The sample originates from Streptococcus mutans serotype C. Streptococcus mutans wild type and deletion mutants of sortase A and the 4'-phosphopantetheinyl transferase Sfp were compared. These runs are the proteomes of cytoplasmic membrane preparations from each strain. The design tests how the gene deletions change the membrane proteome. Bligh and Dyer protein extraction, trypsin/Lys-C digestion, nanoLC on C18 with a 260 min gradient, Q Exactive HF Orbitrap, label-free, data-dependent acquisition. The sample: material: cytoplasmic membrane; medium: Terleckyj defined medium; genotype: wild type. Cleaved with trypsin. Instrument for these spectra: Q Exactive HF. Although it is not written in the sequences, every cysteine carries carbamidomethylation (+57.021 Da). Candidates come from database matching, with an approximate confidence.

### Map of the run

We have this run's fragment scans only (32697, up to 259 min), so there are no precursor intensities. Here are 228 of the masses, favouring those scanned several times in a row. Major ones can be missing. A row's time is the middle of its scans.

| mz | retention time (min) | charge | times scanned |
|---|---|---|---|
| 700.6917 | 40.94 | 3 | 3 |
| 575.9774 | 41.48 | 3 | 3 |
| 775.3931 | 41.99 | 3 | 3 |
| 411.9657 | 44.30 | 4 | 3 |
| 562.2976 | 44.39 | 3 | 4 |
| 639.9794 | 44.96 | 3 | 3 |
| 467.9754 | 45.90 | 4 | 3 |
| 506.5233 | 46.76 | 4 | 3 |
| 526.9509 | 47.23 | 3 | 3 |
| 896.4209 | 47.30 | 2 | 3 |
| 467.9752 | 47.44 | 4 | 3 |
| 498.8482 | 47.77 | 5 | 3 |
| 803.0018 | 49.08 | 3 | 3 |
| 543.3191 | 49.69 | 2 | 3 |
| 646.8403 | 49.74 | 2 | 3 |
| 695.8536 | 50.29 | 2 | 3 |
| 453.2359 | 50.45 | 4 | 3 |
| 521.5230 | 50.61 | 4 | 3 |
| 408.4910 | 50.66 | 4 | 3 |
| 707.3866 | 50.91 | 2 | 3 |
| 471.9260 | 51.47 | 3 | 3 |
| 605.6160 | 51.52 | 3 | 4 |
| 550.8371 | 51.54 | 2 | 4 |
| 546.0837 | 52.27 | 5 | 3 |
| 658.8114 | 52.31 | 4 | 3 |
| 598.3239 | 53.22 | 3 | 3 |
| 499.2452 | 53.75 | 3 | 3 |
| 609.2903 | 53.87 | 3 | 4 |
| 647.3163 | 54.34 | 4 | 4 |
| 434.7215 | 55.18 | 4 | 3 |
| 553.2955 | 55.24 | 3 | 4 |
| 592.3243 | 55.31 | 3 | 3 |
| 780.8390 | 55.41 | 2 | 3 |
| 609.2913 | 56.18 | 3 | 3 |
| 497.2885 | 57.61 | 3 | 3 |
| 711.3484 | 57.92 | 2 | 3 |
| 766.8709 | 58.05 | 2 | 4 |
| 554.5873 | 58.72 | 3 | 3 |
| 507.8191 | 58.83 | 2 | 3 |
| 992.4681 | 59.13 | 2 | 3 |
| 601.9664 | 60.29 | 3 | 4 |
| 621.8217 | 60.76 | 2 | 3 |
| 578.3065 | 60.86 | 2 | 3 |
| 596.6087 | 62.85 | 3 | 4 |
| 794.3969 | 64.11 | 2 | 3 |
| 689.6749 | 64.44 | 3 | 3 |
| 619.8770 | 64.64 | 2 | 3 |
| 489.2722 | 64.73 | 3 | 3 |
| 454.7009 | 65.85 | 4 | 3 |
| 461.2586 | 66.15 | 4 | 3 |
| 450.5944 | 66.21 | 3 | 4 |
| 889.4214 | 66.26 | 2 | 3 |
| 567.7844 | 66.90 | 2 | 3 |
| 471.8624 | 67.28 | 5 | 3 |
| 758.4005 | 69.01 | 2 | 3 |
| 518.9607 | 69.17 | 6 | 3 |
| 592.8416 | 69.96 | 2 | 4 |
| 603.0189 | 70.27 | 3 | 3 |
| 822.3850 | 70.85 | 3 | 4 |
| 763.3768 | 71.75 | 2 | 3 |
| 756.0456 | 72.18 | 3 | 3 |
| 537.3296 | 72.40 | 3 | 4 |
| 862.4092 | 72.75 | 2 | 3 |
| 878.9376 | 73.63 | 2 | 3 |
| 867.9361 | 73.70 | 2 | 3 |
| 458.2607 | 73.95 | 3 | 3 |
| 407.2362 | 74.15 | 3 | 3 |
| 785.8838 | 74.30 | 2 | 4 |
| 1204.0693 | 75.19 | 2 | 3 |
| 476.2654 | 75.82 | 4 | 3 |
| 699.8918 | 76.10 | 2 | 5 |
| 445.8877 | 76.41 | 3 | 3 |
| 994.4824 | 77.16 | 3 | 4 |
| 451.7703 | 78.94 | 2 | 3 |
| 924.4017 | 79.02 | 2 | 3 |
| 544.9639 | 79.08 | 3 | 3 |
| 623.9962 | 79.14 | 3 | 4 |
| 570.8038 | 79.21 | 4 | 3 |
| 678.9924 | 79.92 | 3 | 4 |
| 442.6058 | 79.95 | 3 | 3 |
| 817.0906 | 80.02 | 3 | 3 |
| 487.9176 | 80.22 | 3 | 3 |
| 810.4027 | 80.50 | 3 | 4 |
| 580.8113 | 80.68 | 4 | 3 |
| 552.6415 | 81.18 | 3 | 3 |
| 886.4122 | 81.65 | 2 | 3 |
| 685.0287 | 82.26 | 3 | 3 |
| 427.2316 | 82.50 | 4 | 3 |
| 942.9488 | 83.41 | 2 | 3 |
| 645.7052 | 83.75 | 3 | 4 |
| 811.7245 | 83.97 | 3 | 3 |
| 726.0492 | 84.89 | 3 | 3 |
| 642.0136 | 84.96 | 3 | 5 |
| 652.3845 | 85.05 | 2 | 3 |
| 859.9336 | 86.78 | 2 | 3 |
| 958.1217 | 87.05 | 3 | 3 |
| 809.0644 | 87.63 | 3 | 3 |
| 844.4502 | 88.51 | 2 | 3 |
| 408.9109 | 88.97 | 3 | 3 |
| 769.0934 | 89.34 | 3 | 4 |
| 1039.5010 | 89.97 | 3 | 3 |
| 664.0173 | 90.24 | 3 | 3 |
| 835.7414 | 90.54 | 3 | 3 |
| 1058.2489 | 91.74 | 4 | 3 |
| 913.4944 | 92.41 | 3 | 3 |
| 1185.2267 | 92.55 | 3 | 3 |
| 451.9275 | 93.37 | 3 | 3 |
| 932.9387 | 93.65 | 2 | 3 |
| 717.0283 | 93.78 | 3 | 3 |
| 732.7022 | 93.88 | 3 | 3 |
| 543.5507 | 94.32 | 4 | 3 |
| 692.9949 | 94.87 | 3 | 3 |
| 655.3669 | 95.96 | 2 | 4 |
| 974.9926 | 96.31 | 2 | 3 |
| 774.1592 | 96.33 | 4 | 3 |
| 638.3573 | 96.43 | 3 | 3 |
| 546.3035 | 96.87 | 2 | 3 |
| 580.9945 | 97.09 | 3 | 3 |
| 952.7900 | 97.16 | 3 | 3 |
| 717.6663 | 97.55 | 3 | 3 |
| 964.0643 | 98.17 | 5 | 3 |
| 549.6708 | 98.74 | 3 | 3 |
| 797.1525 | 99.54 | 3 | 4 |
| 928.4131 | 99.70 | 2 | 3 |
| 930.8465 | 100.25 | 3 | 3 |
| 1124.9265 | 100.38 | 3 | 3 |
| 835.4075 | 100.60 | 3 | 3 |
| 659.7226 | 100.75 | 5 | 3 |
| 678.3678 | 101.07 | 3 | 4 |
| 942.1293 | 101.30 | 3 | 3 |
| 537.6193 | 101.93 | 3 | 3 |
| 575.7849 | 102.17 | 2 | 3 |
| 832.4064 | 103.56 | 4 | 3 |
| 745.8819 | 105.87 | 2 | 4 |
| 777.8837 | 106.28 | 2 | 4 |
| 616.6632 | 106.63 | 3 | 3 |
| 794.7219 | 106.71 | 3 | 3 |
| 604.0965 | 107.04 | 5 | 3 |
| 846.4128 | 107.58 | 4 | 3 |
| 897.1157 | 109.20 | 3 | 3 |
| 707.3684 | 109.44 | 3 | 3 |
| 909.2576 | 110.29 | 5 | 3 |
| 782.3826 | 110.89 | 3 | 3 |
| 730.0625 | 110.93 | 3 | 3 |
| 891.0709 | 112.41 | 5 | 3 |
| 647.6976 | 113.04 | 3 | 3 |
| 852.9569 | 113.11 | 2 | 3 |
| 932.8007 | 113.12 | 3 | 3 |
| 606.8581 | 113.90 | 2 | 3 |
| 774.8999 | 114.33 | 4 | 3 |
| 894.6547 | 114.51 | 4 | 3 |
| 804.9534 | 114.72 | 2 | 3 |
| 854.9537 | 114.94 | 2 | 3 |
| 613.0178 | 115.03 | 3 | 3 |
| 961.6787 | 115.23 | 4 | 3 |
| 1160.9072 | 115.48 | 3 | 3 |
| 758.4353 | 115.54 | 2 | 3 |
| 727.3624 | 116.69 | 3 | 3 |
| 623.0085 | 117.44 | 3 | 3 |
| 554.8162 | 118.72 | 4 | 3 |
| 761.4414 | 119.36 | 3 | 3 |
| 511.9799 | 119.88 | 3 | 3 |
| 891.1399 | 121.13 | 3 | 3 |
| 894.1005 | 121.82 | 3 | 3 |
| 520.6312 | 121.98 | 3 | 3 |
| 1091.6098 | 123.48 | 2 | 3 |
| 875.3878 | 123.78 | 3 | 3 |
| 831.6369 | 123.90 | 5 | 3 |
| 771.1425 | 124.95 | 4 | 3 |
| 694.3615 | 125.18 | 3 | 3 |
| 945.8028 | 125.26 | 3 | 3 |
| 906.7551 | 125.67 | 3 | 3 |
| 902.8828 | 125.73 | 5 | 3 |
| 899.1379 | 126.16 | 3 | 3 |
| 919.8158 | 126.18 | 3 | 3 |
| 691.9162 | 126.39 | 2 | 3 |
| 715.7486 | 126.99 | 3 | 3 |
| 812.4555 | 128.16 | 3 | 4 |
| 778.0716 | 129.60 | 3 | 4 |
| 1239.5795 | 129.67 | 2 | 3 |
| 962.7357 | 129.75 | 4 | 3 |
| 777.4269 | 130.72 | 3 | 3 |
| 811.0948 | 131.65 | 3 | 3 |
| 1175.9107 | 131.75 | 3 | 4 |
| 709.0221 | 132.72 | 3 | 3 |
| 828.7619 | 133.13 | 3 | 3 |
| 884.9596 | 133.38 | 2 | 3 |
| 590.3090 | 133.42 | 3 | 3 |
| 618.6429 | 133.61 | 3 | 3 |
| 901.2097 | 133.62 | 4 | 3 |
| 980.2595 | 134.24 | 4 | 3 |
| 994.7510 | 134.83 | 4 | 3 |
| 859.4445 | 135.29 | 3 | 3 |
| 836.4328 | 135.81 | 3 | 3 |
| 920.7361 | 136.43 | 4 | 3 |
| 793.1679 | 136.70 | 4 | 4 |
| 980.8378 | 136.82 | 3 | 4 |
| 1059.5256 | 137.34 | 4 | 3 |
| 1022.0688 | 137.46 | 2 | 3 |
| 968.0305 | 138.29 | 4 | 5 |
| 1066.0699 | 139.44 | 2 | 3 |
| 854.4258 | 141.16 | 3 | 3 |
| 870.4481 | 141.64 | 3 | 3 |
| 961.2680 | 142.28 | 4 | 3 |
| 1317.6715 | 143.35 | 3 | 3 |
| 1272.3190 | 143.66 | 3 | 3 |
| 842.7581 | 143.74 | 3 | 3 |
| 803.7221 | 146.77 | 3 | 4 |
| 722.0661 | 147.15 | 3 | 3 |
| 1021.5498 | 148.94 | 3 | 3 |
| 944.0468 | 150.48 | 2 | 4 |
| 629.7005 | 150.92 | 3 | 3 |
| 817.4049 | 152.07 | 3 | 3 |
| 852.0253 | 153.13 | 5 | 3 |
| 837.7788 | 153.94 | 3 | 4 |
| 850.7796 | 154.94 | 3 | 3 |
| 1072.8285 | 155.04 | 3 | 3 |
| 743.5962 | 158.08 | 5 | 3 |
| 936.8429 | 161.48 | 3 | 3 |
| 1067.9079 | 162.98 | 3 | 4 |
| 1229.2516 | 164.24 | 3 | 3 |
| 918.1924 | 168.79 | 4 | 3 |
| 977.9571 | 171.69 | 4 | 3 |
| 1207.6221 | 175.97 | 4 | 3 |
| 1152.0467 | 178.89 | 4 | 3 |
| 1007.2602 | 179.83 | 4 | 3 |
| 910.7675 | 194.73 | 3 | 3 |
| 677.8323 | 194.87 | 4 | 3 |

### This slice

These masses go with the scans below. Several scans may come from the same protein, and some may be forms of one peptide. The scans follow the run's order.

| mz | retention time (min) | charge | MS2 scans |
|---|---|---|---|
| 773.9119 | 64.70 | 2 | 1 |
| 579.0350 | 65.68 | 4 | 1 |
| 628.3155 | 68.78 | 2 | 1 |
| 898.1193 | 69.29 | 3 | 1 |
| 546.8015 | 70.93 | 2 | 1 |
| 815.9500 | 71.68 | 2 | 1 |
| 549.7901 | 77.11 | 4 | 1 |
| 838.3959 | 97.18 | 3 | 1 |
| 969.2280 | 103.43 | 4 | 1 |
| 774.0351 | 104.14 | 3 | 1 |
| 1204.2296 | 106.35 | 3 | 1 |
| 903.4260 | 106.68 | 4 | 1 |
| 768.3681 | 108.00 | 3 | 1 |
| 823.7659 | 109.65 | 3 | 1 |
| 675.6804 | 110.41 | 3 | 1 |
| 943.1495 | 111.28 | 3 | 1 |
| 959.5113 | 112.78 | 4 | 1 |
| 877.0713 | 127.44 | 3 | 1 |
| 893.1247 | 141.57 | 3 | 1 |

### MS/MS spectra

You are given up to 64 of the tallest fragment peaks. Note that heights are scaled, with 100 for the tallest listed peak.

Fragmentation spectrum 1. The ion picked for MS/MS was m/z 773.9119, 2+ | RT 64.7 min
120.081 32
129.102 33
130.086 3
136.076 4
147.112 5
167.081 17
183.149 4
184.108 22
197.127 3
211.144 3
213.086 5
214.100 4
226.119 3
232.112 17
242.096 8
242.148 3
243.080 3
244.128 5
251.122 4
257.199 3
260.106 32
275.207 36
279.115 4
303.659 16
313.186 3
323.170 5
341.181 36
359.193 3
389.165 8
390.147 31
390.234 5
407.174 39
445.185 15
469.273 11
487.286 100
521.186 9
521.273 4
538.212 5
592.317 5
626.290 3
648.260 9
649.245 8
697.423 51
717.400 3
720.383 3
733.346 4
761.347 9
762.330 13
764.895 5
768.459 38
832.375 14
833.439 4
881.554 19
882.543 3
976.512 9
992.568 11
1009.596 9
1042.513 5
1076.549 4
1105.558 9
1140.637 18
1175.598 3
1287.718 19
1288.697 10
Fragment assignments:
ion	m/z
y1	147.112
y2	275.207
y3	390.234
y4	487.286
y6	697.423
y7	768.459
y9	1009.596
y10	1140.637
y11	1287.718
b2	260.106
b3	407.174
b4	538.212
y1-H2O	129.102
y1-NH3	130.086
y2-H2O	257.199
y4-H2O	469.273
y9-NH3	992.568
b2-H2O	242.096
b2-NH3	243.080
b3-H2O	389.165
b3-NH3	390.147
b4-NH3	521.186
b5-H2O	648.260
b5-NH3	649.245
b6-H2O	761.347
b6-NH3	762.330
b7-H2O	832.375
b9-H2O	1042.513
a2	232.112
internal-PI-CO	183.149
internal-PI	211.144
internal-PD	213.086
internal-QL	242.148
internal-DK	244.128
internal-MF-CO	251.122
internal-MF	279.115
internal-QLA	313.186
internal-PDK	341.181
F immonium	120.081
Leading candidate: QMFMQLAPIPDKK
Reliability: secure

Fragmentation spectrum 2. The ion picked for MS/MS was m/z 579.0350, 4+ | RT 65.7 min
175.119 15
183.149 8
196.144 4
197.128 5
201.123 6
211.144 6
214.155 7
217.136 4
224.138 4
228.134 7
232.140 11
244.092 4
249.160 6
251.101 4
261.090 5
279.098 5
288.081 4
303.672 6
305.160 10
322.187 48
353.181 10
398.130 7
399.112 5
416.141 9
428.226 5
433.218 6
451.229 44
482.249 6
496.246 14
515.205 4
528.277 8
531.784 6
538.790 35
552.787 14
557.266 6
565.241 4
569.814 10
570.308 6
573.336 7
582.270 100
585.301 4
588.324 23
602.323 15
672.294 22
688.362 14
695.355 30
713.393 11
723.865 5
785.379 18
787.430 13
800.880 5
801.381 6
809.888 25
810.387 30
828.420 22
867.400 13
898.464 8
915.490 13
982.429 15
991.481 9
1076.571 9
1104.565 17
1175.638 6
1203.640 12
Fragment assignments:
ion	m/z
y1	175.119
y2	322.187
y3	451.229
y4	582.270
y5	695.355
y6	810.387
y7	867.400
y8	982.429
b4	528.277
b5	585.301
b6	713.393
b7	828.420
b8	991.481
b8++	496.246
b9	1104.565
b9++	552.787
b10	1203.640
b10++	602.323
b12++	723.865
b14++	809.888
y2-NH3	305.160
y3-H2O	433.218
y4-NH3	565.241
b14-NH3++	801.381
a9	1076.571
a10	1175.638
internal-VQ	228.134
internal-QD	244.092
internal-DY-CO	251.101
internal-ME	261.090
internal-DY	279.098
internal-DGD	288.081
internal-QDGD	416.141
Leading candidate: LREEGKDYIVQDGDIMEFR
Reliability: secure
Apparently also in the isolation window: LPIGYTKPDSPTFIIDESGHK (4+), giving b2 211.144, y4 428.226, y5 557.266, y6 672.294, y7 785.379, y8 898.464

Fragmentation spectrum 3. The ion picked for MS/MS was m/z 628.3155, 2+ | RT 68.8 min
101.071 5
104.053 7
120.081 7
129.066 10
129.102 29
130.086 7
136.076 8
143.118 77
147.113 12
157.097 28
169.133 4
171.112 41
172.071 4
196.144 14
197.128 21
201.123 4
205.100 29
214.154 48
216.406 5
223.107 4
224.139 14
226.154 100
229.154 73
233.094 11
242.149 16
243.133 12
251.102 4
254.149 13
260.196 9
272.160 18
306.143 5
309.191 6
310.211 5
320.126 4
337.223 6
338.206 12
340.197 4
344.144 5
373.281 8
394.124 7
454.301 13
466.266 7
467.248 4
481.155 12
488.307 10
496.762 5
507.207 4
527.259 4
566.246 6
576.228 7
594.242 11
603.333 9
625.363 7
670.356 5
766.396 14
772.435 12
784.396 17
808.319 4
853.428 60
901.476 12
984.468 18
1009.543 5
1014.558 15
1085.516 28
Fragment assignments:
ion	m/z
y1	147.113
y2	260.196
y3	373.281
y4	488.307
y5	603.333
y6	766.396
y7	853.428
y8	984.468
y9	1085.516
b2	171.112
b3	272.160
y1-H2O	129.102
y1-NH3	130.086
b3-H2O	254.149
a2	143.118
internal-TMS	320.126
internal-DDL	344.144
internal-YDD	394.124
internal-SYDD	481.155
internal-YDDL	507.207
M immonium	104.053
Y immonium	136.076
Leading candidate: AVTMSYDDLIK
Reliability: secure

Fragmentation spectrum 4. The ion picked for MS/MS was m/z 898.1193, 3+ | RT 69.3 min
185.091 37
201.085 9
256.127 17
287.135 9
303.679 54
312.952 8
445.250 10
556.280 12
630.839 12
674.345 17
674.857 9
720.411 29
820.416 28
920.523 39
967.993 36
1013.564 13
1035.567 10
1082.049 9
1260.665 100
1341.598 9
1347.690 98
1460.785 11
Fragment assignments: none
Leading candidate: no reliable match

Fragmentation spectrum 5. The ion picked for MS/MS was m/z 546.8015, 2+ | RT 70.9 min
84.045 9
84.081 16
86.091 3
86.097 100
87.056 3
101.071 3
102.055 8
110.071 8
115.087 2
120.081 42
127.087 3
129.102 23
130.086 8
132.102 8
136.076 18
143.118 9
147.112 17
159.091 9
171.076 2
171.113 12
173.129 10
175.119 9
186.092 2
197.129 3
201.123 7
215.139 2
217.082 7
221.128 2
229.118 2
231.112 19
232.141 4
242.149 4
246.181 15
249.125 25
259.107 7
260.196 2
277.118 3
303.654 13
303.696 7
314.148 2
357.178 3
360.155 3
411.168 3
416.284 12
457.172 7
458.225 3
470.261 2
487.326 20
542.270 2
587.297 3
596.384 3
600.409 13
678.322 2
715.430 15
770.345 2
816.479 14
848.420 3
Fragment assignments:
ion	m/z
y1	147.112
y2	246.181
y4	416.284
y5	487.326
y6	600.409
y7	715.430
y8	816.479
b2	277.118
y1-H2O	129.102
y1-NH3	130.086
b2-H2O	259.107
b3-H2O	360.155
a1	102.055
a2	249.125
internal-GI-CO	143.118
internal-GI	171.113
internal-DI-CO	201.123
internal-TD	217.082
internal-DI	229.118
internal-IAG	242.149
internal-DIAG	357.178
E-H2O immonium	84.045
K-NH3 immonium	84.081
L/I immonium	86.097
F immonium	120.081
Leading candidate: EFTDIAGIVK
Reliability: secure

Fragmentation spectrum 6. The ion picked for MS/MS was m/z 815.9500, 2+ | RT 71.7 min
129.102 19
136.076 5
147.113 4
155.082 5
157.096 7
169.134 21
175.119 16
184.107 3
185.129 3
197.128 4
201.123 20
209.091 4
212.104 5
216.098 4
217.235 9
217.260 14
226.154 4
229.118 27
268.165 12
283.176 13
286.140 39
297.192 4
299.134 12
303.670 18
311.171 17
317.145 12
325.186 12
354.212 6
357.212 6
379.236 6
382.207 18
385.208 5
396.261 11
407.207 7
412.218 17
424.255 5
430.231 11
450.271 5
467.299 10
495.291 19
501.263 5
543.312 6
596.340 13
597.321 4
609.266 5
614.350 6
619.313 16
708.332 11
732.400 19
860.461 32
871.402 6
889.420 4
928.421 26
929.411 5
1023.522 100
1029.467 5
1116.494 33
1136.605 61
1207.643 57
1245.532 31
Fragment assignments:
ion	m/z
y1	175.119
y6	619.313
y7	732.400
y8	860.461
y9	1023.522
y10	1136.605
y11	1207.643
b4	325.186
b5	424.255
b6	495.291
a4	297.192
a5	396.261
a6	467.299
internal-GGP	212.104
internal-PVA	268.165
internal-GGPV	311.171
Y immonium	136.076
Leading candidate: LGGPVAIYQLSNTAAR
Reliability: secure

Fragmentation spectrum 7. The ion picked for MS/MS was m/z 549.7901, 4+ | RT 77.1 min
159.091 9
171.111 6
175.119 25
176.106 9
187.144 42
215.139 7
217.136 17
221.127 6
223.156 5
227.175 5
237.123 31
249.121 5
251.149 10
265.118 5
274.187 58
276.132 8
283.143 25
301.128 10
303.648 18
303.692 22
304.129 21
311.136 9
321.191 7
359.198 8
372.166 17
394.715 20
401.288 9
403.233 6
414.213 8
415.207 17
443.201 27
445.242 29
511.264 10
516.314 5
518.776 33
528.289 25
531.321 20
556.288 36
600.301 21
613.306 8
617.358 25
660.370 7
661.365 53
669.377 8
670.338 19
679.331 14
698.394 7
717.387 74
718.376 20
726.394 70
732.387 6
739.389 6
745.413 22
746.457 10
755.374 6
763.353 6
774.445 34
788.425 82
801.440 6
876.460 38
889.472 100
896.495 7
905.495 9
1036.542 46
Fragment assignments:
ion	m/z
y1	175.119
y2	274.187
y3	403.233
y4	531.321
y5	660.370
y6	717.387
y6++	359.198
y7	788.425
y7++	394.715
y8	889.472
y8++	445.242
y9	1036.542
y9++	518.776
y10++	600.301
y12++	679.331
b4	443.201
b5	556.288
b6	669.377
b7	726.394
b9	896.495
y12-H2O++	670.338
y14-H2O++	755.374
a4	415.207
a5	528.289
a7	698.394
internal-LG	171.111
internal-FT-CO	221.127
internal-HL-CO	223.156
internal-LL	227.175
internal-TY-CO	237.123
internal-FT	249.121
internal-HL	251.149
internal-TY	265.118
internal-YF-CO	283.143
internal-YH	301.128
internal-YF	311.136
internal-AYH	372.166
internal-YHL	414.213
Leading candidate: AAYHLLGLGTYFTAGEKEVR
Reliability: secure
Apparently also in the isolation window: RYVELIMQTDIIR (3+), giving y3 401.288, y4 516.314, y5 617.358, b5 661.365, b6 774.445, y7 876.460, b7 905.495

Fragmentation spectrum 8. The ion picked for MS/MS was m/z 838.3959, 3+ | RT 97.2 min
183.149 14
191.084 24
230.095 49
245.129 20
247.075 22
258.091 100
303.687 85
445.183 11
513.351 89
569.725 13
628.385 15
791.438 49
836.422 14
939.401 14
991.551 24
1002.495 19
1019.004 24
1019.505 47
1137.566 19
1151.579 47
Fragment assignments:
ion	m/z
y4	513.351
y6	791.438
y8	991.551
y9	1151.579
y17++	1019.004
a2	191.084
y17++ 13C	1019.505
Leading candidate: SMPCPFLGEDNLCSIYDIRPK as its M+1 isotope
Reliability: probable

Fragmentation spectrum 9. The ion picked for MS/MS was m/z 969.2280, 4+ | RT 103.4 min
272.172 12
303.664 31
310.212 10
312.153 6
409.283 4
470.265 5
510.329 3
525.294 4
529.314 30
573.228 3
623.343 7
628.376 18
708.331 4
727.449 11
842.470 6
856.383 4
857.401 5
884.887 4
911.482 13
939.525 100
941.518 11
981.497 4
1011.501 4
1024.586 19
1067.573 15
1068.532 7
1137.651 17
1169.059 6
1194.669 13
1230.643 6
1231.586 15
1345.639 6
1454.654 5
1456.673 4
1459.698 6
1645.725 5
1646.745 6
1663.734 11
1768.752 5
Fragment assignments:
ion	m/z
y2	272.172
y5	529.314
y6	628.376
y7	727.449
y8	842.470
y9	939.525
y9++	470.265
y10	1067.573
y11	1230.643
y13	1459.698
b9	1011.501
b10	1068.532
b11	1231.586
b15	1663.734
y10-H2O++	525.294
b13-H2O++	708.331
b15-H2O	1645.725
b15-NH3	1646.745
internal-PVI	310.212
internal-PDV	312.153
internal-PVIV	409.283
internal-PVIVT	510.329
Leading candidate: FDIDAIHQAGYTTETPVIVTNQNDYQPDVVGSLPR
Reliability: probable

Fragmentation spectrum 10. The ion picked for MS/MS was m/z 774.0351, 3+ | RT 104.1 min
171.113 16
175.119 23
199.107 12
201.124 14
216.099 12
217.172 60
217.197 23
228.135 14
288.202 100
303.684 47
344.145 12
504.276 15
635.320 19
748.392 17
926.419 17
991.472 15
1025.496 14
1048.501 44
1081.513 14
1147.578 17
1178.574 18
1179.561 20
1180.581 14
Fragment assignments:
ion	m/z
y1	175.119
y2	288.202
y4	504.276
y5	635.320
y6	748.392
y8	991.472
y9	1048.501
y10	1147.578
b8	926.419
b9	1025.496
internal-DEV	344.145
Leading candidate: YGFSKDEVVM[Oxidation]VGDQLMTDIR as its M+1 isotope
Reliability: secure

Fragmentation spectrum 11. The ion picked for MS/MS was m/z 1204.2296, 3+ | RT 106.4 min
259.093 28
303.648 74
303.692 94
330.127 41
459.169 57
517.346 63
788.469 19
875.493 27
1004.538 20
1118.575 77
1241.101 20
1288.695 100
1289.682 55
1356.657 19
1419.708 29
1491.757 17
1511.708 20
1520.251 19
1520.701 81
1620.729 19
Fragment assignments:
ion	m/z
y4	517.346
y7	788.469
y8	875.493
y9	1004.538
y10	1118.575
y12	1288.695
y13	1419.708
b3	330.127
b4	459.169
y27-NH3++	1511.708
internal-EE	259.093
Leading candidate: AEEEISELDDEDRAEFLEAMGLNESGVDKLTR
Reliability: probable

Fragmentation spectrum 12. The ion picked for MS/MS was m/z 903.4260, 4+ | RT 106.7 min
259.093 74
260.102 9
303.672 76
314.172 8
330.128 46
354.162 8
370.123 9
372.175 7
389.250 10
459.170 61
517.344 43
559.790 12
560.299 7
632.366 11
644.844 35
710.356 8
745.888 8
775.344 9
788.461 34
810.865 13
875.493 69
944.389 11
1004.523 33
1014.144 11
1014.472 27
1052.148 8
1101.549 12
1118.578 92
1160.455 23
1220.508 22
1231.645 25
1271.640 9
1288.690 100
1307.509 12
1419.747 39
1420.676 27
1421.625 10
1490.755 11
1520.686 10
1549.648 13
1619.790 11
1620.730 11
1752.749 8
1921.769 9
The same neutral mass as scan 11, in a different charge state and at about the same time. The peaks in common include scan 11's b3, b4, y4, y7, y8, y9, y10 and y12.
Fragment assignments:
ion	m/z
y3	389.250
y4	517.344
y5	632.366
y7	788.461
y8	875.493
y9	1004.523
y10	1118.578
y10++	559.790
y11	1231.645
y12	1288.690
y12++	644.844
y13	1419.747
y13++	710.356
y14	1490.755
y14++	745.888
y15	1619.790
b3	330.128
b4	459.170
y10-NH3	1101.549
y12-NH3	1271.640
internal-EE	259.093
internal-LEA	314.172
internal-EEI-H2O	354.162
internal-EEI	372.175
Leading candidate: AEEEISELDDEDRAEFLEAMGLNESGVDKLTR
Reliability: probable

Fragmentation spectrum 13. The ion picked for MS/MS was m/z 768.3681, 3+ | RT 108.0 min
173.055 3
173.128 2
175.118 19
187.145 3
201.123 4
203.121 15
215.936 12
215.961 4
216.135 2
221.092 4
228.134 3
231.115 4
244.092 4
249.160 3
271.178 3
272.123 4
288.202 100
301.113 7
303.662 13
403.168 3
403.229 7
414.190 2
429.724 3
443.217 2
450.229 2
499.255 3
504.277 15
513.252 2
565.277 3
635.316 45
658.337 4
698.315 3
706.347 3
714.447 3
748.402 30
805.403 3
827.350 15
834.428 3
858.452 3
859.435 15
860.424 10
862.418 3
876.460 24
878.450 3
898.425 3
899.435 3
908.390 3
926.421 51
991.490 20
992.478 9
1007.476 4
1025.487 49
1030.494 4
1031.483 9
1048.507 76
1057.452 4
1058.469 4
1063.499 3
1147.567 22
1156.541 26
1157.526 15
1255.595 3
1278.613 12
Fragment assignments:
ion	m/z
y1	175.118
y2	288.202
y3	403.229
y4	504.277
y5	635.316
y6	748.402
y7	876.460
y8	991.490
y9	1048.507
y10	1147.567
y11	1278.613
b2	221.092
b6	698.315
b7	827.350
b7++	414.190
b8	926.421
b9	1025.487
b9++	513.252
b10	1156.541
b11	1255.595
y2-NH3	271.178
y7-H2O	858.452
y7-NH3	859.435
y7-H2O++	429.724
y9-H2O	1030.494
y9-NH3	1031.483
b5-H2O	565.277
b9-H2O	1007.476
a8	898.425
internal-GD	173.055
internal-VM-CO	203.121
internal-SK	216.135
internal-VM	231.115
internal-DQ	244.092
internal-VGD	272.123
internal-GDQ	301.113
a8 13C	899.435
Leading candidate: YGFSKDEVVMVGDQLMTDIR
Reliability: probable

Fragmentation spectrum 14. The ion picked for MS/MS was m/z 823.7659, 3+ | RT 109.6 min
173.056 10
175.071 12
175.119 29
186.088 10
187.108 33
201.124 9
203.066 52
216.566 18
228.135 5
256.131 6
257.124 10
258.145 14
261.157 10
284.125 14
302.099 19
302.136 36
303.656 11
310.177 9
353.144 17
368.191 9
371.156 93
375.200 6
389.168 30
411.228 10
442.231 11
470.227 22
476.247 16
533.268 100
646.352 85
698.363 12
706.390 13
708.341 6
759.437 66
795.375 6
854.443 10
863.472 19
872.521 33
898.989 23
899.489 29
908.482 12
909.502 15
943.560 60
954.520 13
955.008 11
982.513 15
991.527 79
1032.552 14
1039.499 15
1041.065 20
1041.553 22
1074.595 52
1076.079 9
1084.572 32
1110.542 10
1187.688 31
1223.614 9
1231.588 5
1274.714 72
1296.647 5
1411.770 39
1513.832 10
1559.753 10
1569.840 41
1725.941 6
Fragment assignments:
ion	m/z
y1	175.119
y3	375.200
y4	476.247
y5	533.268
y6	646.352
y7	759.437
y8	872.521
y9	943.560
y10	1074.595
y11	1187.688
y12	1274.714
y13	1411.770
y13++	706.390
y15	1569.840
y17	1725.941
y17++	863.472
y18++	898.989
y20++	991.527
y21++	1041.065
y22++	1084.572
b2	203.066
b3	302.136
b4	389.168
y20-H2O++	982.513
y21-NH3++	1032.552
b3-H2O	284.125
b4-H2O	371.156
b5-H2O	470.227
a2	175.071
internal-GQ	186.088
internal-VS	187.108
internal-SL	201.124
internal-AGV	228.135
internal-GQA	257.124
internal-VGT	258.145
y18++ 13C	899.489
Leading candidate: SDVSVGQAGVGTHSLMALLIGTAER
Reliability: secure

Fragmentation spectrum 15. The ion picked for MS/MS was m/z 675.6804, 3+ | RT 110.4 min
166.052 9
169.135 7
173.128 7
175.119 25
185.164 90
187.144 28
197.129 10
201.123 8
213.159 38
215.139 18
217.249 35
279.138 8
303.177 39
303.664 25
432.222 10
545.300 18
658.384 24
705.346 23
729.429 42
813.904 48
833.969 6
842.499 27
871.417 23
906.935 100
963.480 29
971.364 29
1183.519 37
Fragment assignments:
ion	m/z
y1	175.119
y2	303.177
y3	432.222
y4	545.300
y5	658.384
y6	729.429
y7	842.499
y14++	813.904
y15++	871.417
y16++	906.935
y17++	963.480
b2	213.159
b11	1183.519
a2	185.164
Leading candidate: VLADFAEATQDIAIIEQR, carrying a sodium ion in place of a proton (+21.982 Da) at an undetermined site
Reliability: probable

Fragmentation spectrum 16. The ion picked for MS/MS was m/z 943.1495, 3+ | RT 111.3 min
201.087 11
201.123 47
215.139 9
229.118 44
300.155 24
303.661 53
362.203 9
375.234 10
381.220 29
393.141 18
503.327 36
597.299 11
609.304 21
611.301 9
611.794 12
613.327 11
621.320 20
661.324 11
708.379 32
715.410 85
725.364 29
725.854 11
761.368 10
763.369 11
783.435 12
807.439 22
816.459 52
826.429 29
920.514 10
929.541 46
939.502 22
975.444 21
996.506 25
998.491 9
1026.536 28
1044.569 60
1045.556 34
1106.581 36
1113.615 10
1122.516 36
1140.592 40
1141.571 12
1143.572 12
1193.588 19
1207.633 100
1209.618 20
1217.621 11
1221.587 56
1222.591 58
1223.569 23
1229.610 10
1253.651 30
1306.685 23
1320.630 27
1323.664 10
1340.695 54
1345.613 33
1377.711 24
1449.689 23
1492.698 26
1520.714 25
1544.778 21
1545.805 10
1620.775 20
Fragment assignments:
ion	m/z
y4	503.327
y6	715.410
y7	816.459
y8	929.541
y9	1044.569
y10	1207.633
y11	1306.685
y12	1377.711
b2	201.123
b6	763.369
b8	975.444
b9	1122.516
b10	1221.587
b10++	611.301
b12	1449.689
b12++	725.364
b13	1520.714
a10	1193.588
internal-EA	201.087
internal-LT	215.139
internal-VE	229.118
internal-VEA	300.155
b10 13C	1222.591
Leading candidate: SIENYRPDFVVEAVYDLTPDSLRK as its M+1 isotope
Reliability: secure

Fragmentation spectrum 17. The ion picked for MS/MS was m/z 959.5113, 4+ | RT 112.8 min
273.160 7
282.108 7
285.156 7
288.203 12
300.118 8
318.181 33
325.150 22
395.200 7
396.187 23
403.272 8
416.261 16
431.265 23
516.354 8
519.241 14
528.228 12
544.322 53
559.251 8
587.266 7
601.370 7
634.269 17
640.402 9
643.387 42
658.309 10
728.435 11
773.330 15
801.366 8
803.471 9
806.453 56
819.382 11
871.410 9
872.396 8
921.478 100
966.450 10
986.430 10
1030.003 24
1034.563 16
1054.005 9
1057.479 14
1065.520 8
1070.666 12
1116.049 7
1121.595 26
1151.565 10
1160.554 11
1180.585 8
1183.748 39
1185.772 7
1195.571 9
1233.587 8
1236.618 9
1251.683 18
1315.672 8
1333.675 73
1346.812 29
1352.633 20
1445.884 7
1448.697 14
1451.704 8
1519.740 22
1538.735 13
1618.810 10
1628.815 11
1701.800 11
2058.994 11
Fragment assignments:
ion	m/z
y2	288.203
y3	416.261
y4	544.322
y5	643.387
y6	806.453
y7	921.478
y8	1034.563
y9	1121.595
y10	1236.618
y11	1333.675
y12	1448.697
y13	1519.740
y14	1618.810
y21++	1195.571
b3	318.181
b4	431.265
b10	1070.666
b11	1183.748
b12	1346.812
b13	1445.884
b23++	1251.683
y11-H2O	1315.672
b7-H2O	728.435
a4	403.272
internal-PDS-H2O	282.108
internal-VAN	285.156
internal-PDS	300.118
internal-PDSID	528.228
Leading candidate: GLFLLTTKPVLYVANVDEDKVADPDSIDYVQQIR
Reliability: secure

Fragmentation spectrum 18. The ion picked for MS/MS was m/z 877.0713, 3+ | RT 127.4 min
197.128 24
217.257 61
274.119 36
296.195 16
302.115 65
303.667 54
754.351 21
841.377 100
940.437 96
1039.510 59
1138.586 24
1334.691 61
Fragment assignments:
ion	m/z
y6	754.351
y7	841.377
y8	940.437
y9	1039.510
y10	1138.586
y12	1334.691
b2	302.115
a2	274.119
internal-PV	197.128
internal-PVV	296.195
Leading candidate: DWLDSMTEADMPVVVVSNNSYTR
Reliability: probable

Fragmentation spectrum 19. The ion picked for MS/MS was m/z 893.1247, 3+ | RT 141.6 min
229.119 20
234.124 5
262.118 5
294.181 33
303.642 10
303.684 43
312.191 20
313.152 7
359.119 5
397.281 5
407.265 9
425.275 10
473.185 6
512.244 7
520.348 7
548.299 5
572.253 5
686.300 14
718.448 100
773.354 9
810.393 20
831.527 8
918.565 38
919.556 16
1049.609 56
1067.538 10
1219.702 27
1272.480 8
Fragment assignments:
ion	m/z
y2	294.181
y3	407.265
y4	520.348
y6	718.448
y7	831.527
y8	918.565
y9	1049.609
y11	1219.702
b2	229.119
b5	572.253
b6	686.300
internal-NF-CO	234.124
internal-NF	262.118
internal-IPT	312.191
internal-PNT	313.152
internal-DEN	359.119
internal-IPTL	425.275
internal-PNTAQ	512.244
Leading candidate: LDVDENPNTAQNFGIMSIPTLLFK
Reliability: probable

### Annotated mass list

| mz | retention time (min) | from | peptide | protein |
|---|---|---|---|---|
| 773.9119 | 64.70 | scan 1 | QMFMQLAPIPDKK | infC |
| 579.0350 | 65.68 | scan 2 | LREEGKDYIVQDGDIMEFR | ychF |
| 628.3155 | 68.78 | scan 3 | AVTMSYDDLIK | ychF |
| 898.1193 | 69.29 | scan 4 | unknown | - |
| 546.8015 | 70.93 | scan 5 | EFTDIAGIVK | ychF |
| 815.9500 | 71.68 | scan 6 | LGGPVAIYQLSNTAAR | Eep protein-like protein (Q8DSJ8) |
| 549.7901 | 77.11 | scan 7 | AAYHLLGLGTYFTAGEKEVR | ychF |
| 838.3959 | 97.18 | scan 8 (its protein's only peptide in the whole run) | SMPCPFLGEDNLCSIYDIRPK as its M+1 isotope | YkgJ family cysteine cluster protein (A0AAX1K6M8) (rests on one peptide) |
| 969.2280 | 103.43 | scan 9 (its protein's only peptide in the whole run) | FDIDAIHQAGYTTETPVIVTNQNDYQPDVVGSLPR | treP (rests on one peptide) |
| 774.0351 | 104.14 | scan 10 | YGFSKDEVVM[Oxidation]VGDQLMTDIR as its M+1 isotope | Hydrolase (Q8DSI3) |
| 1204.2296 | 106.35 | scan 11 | AEEEISELDDEDRAEFLEAMGLNESGVDKLTR | ychF |
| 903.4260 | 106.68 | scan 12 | AEEEISELDDEDRAEFLEAMGLNESGVDKLTR | ychF |
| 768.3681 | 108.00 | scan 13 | YGFSKDEVVMVGDQLMTDIR | Hydrolase (Q8DSI3) |
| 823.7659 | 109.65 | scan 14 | SDVSVGQAGVGTHSLMALLIGTAER | ATP-grasp domain-containing protein (A0AAX1K1I8) |
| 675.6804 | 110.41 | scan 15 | VLADFAEATQDIAIIEQR with a sodium ion in place of a proton (+21.982 Da); the site is not settled | infC |
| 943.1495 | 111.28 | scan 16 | SIENYRPDFVVEAVYDLTPDSLRK as its M+1 isotope | Hydrolase (Q8DSI3) |
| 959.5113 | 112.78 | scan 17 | GLFLLTTKPVLYVANVDEDKVADPDSIDYVQQIR | ychF |
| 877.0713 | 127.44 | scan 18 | DWLDSMTEADMPVVVVSNNSYTR | Hydrolase (Q8DSI3) |
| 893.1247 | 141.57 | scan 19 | LDVDENPNTAQNFGIMSIPTLLFK | trxA |

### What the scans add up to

- Scans 1 and 15: 2 peptides of Translation initiation factor IF-3 (infC, Q8DV22). These scans cover residues 140-157 and 164-176 of its 176 residues.
- Scans 2, 3, 5, 7, 11, 12 and 17: 6 peptides of Ribosome-binding ATPase YchF (ychF, Q8DWN6). These scans cover residues 69-78, 198-231, 248-299, 327-337 and 350-368 of its 371 residues.
- Scans 10, 13, 16 and 18: 3 peptides of Hydrolase (SMU_1802c, Q8DSI3). These scans cover residues 2-25, 53-75 and 106-125 of its 175 residues.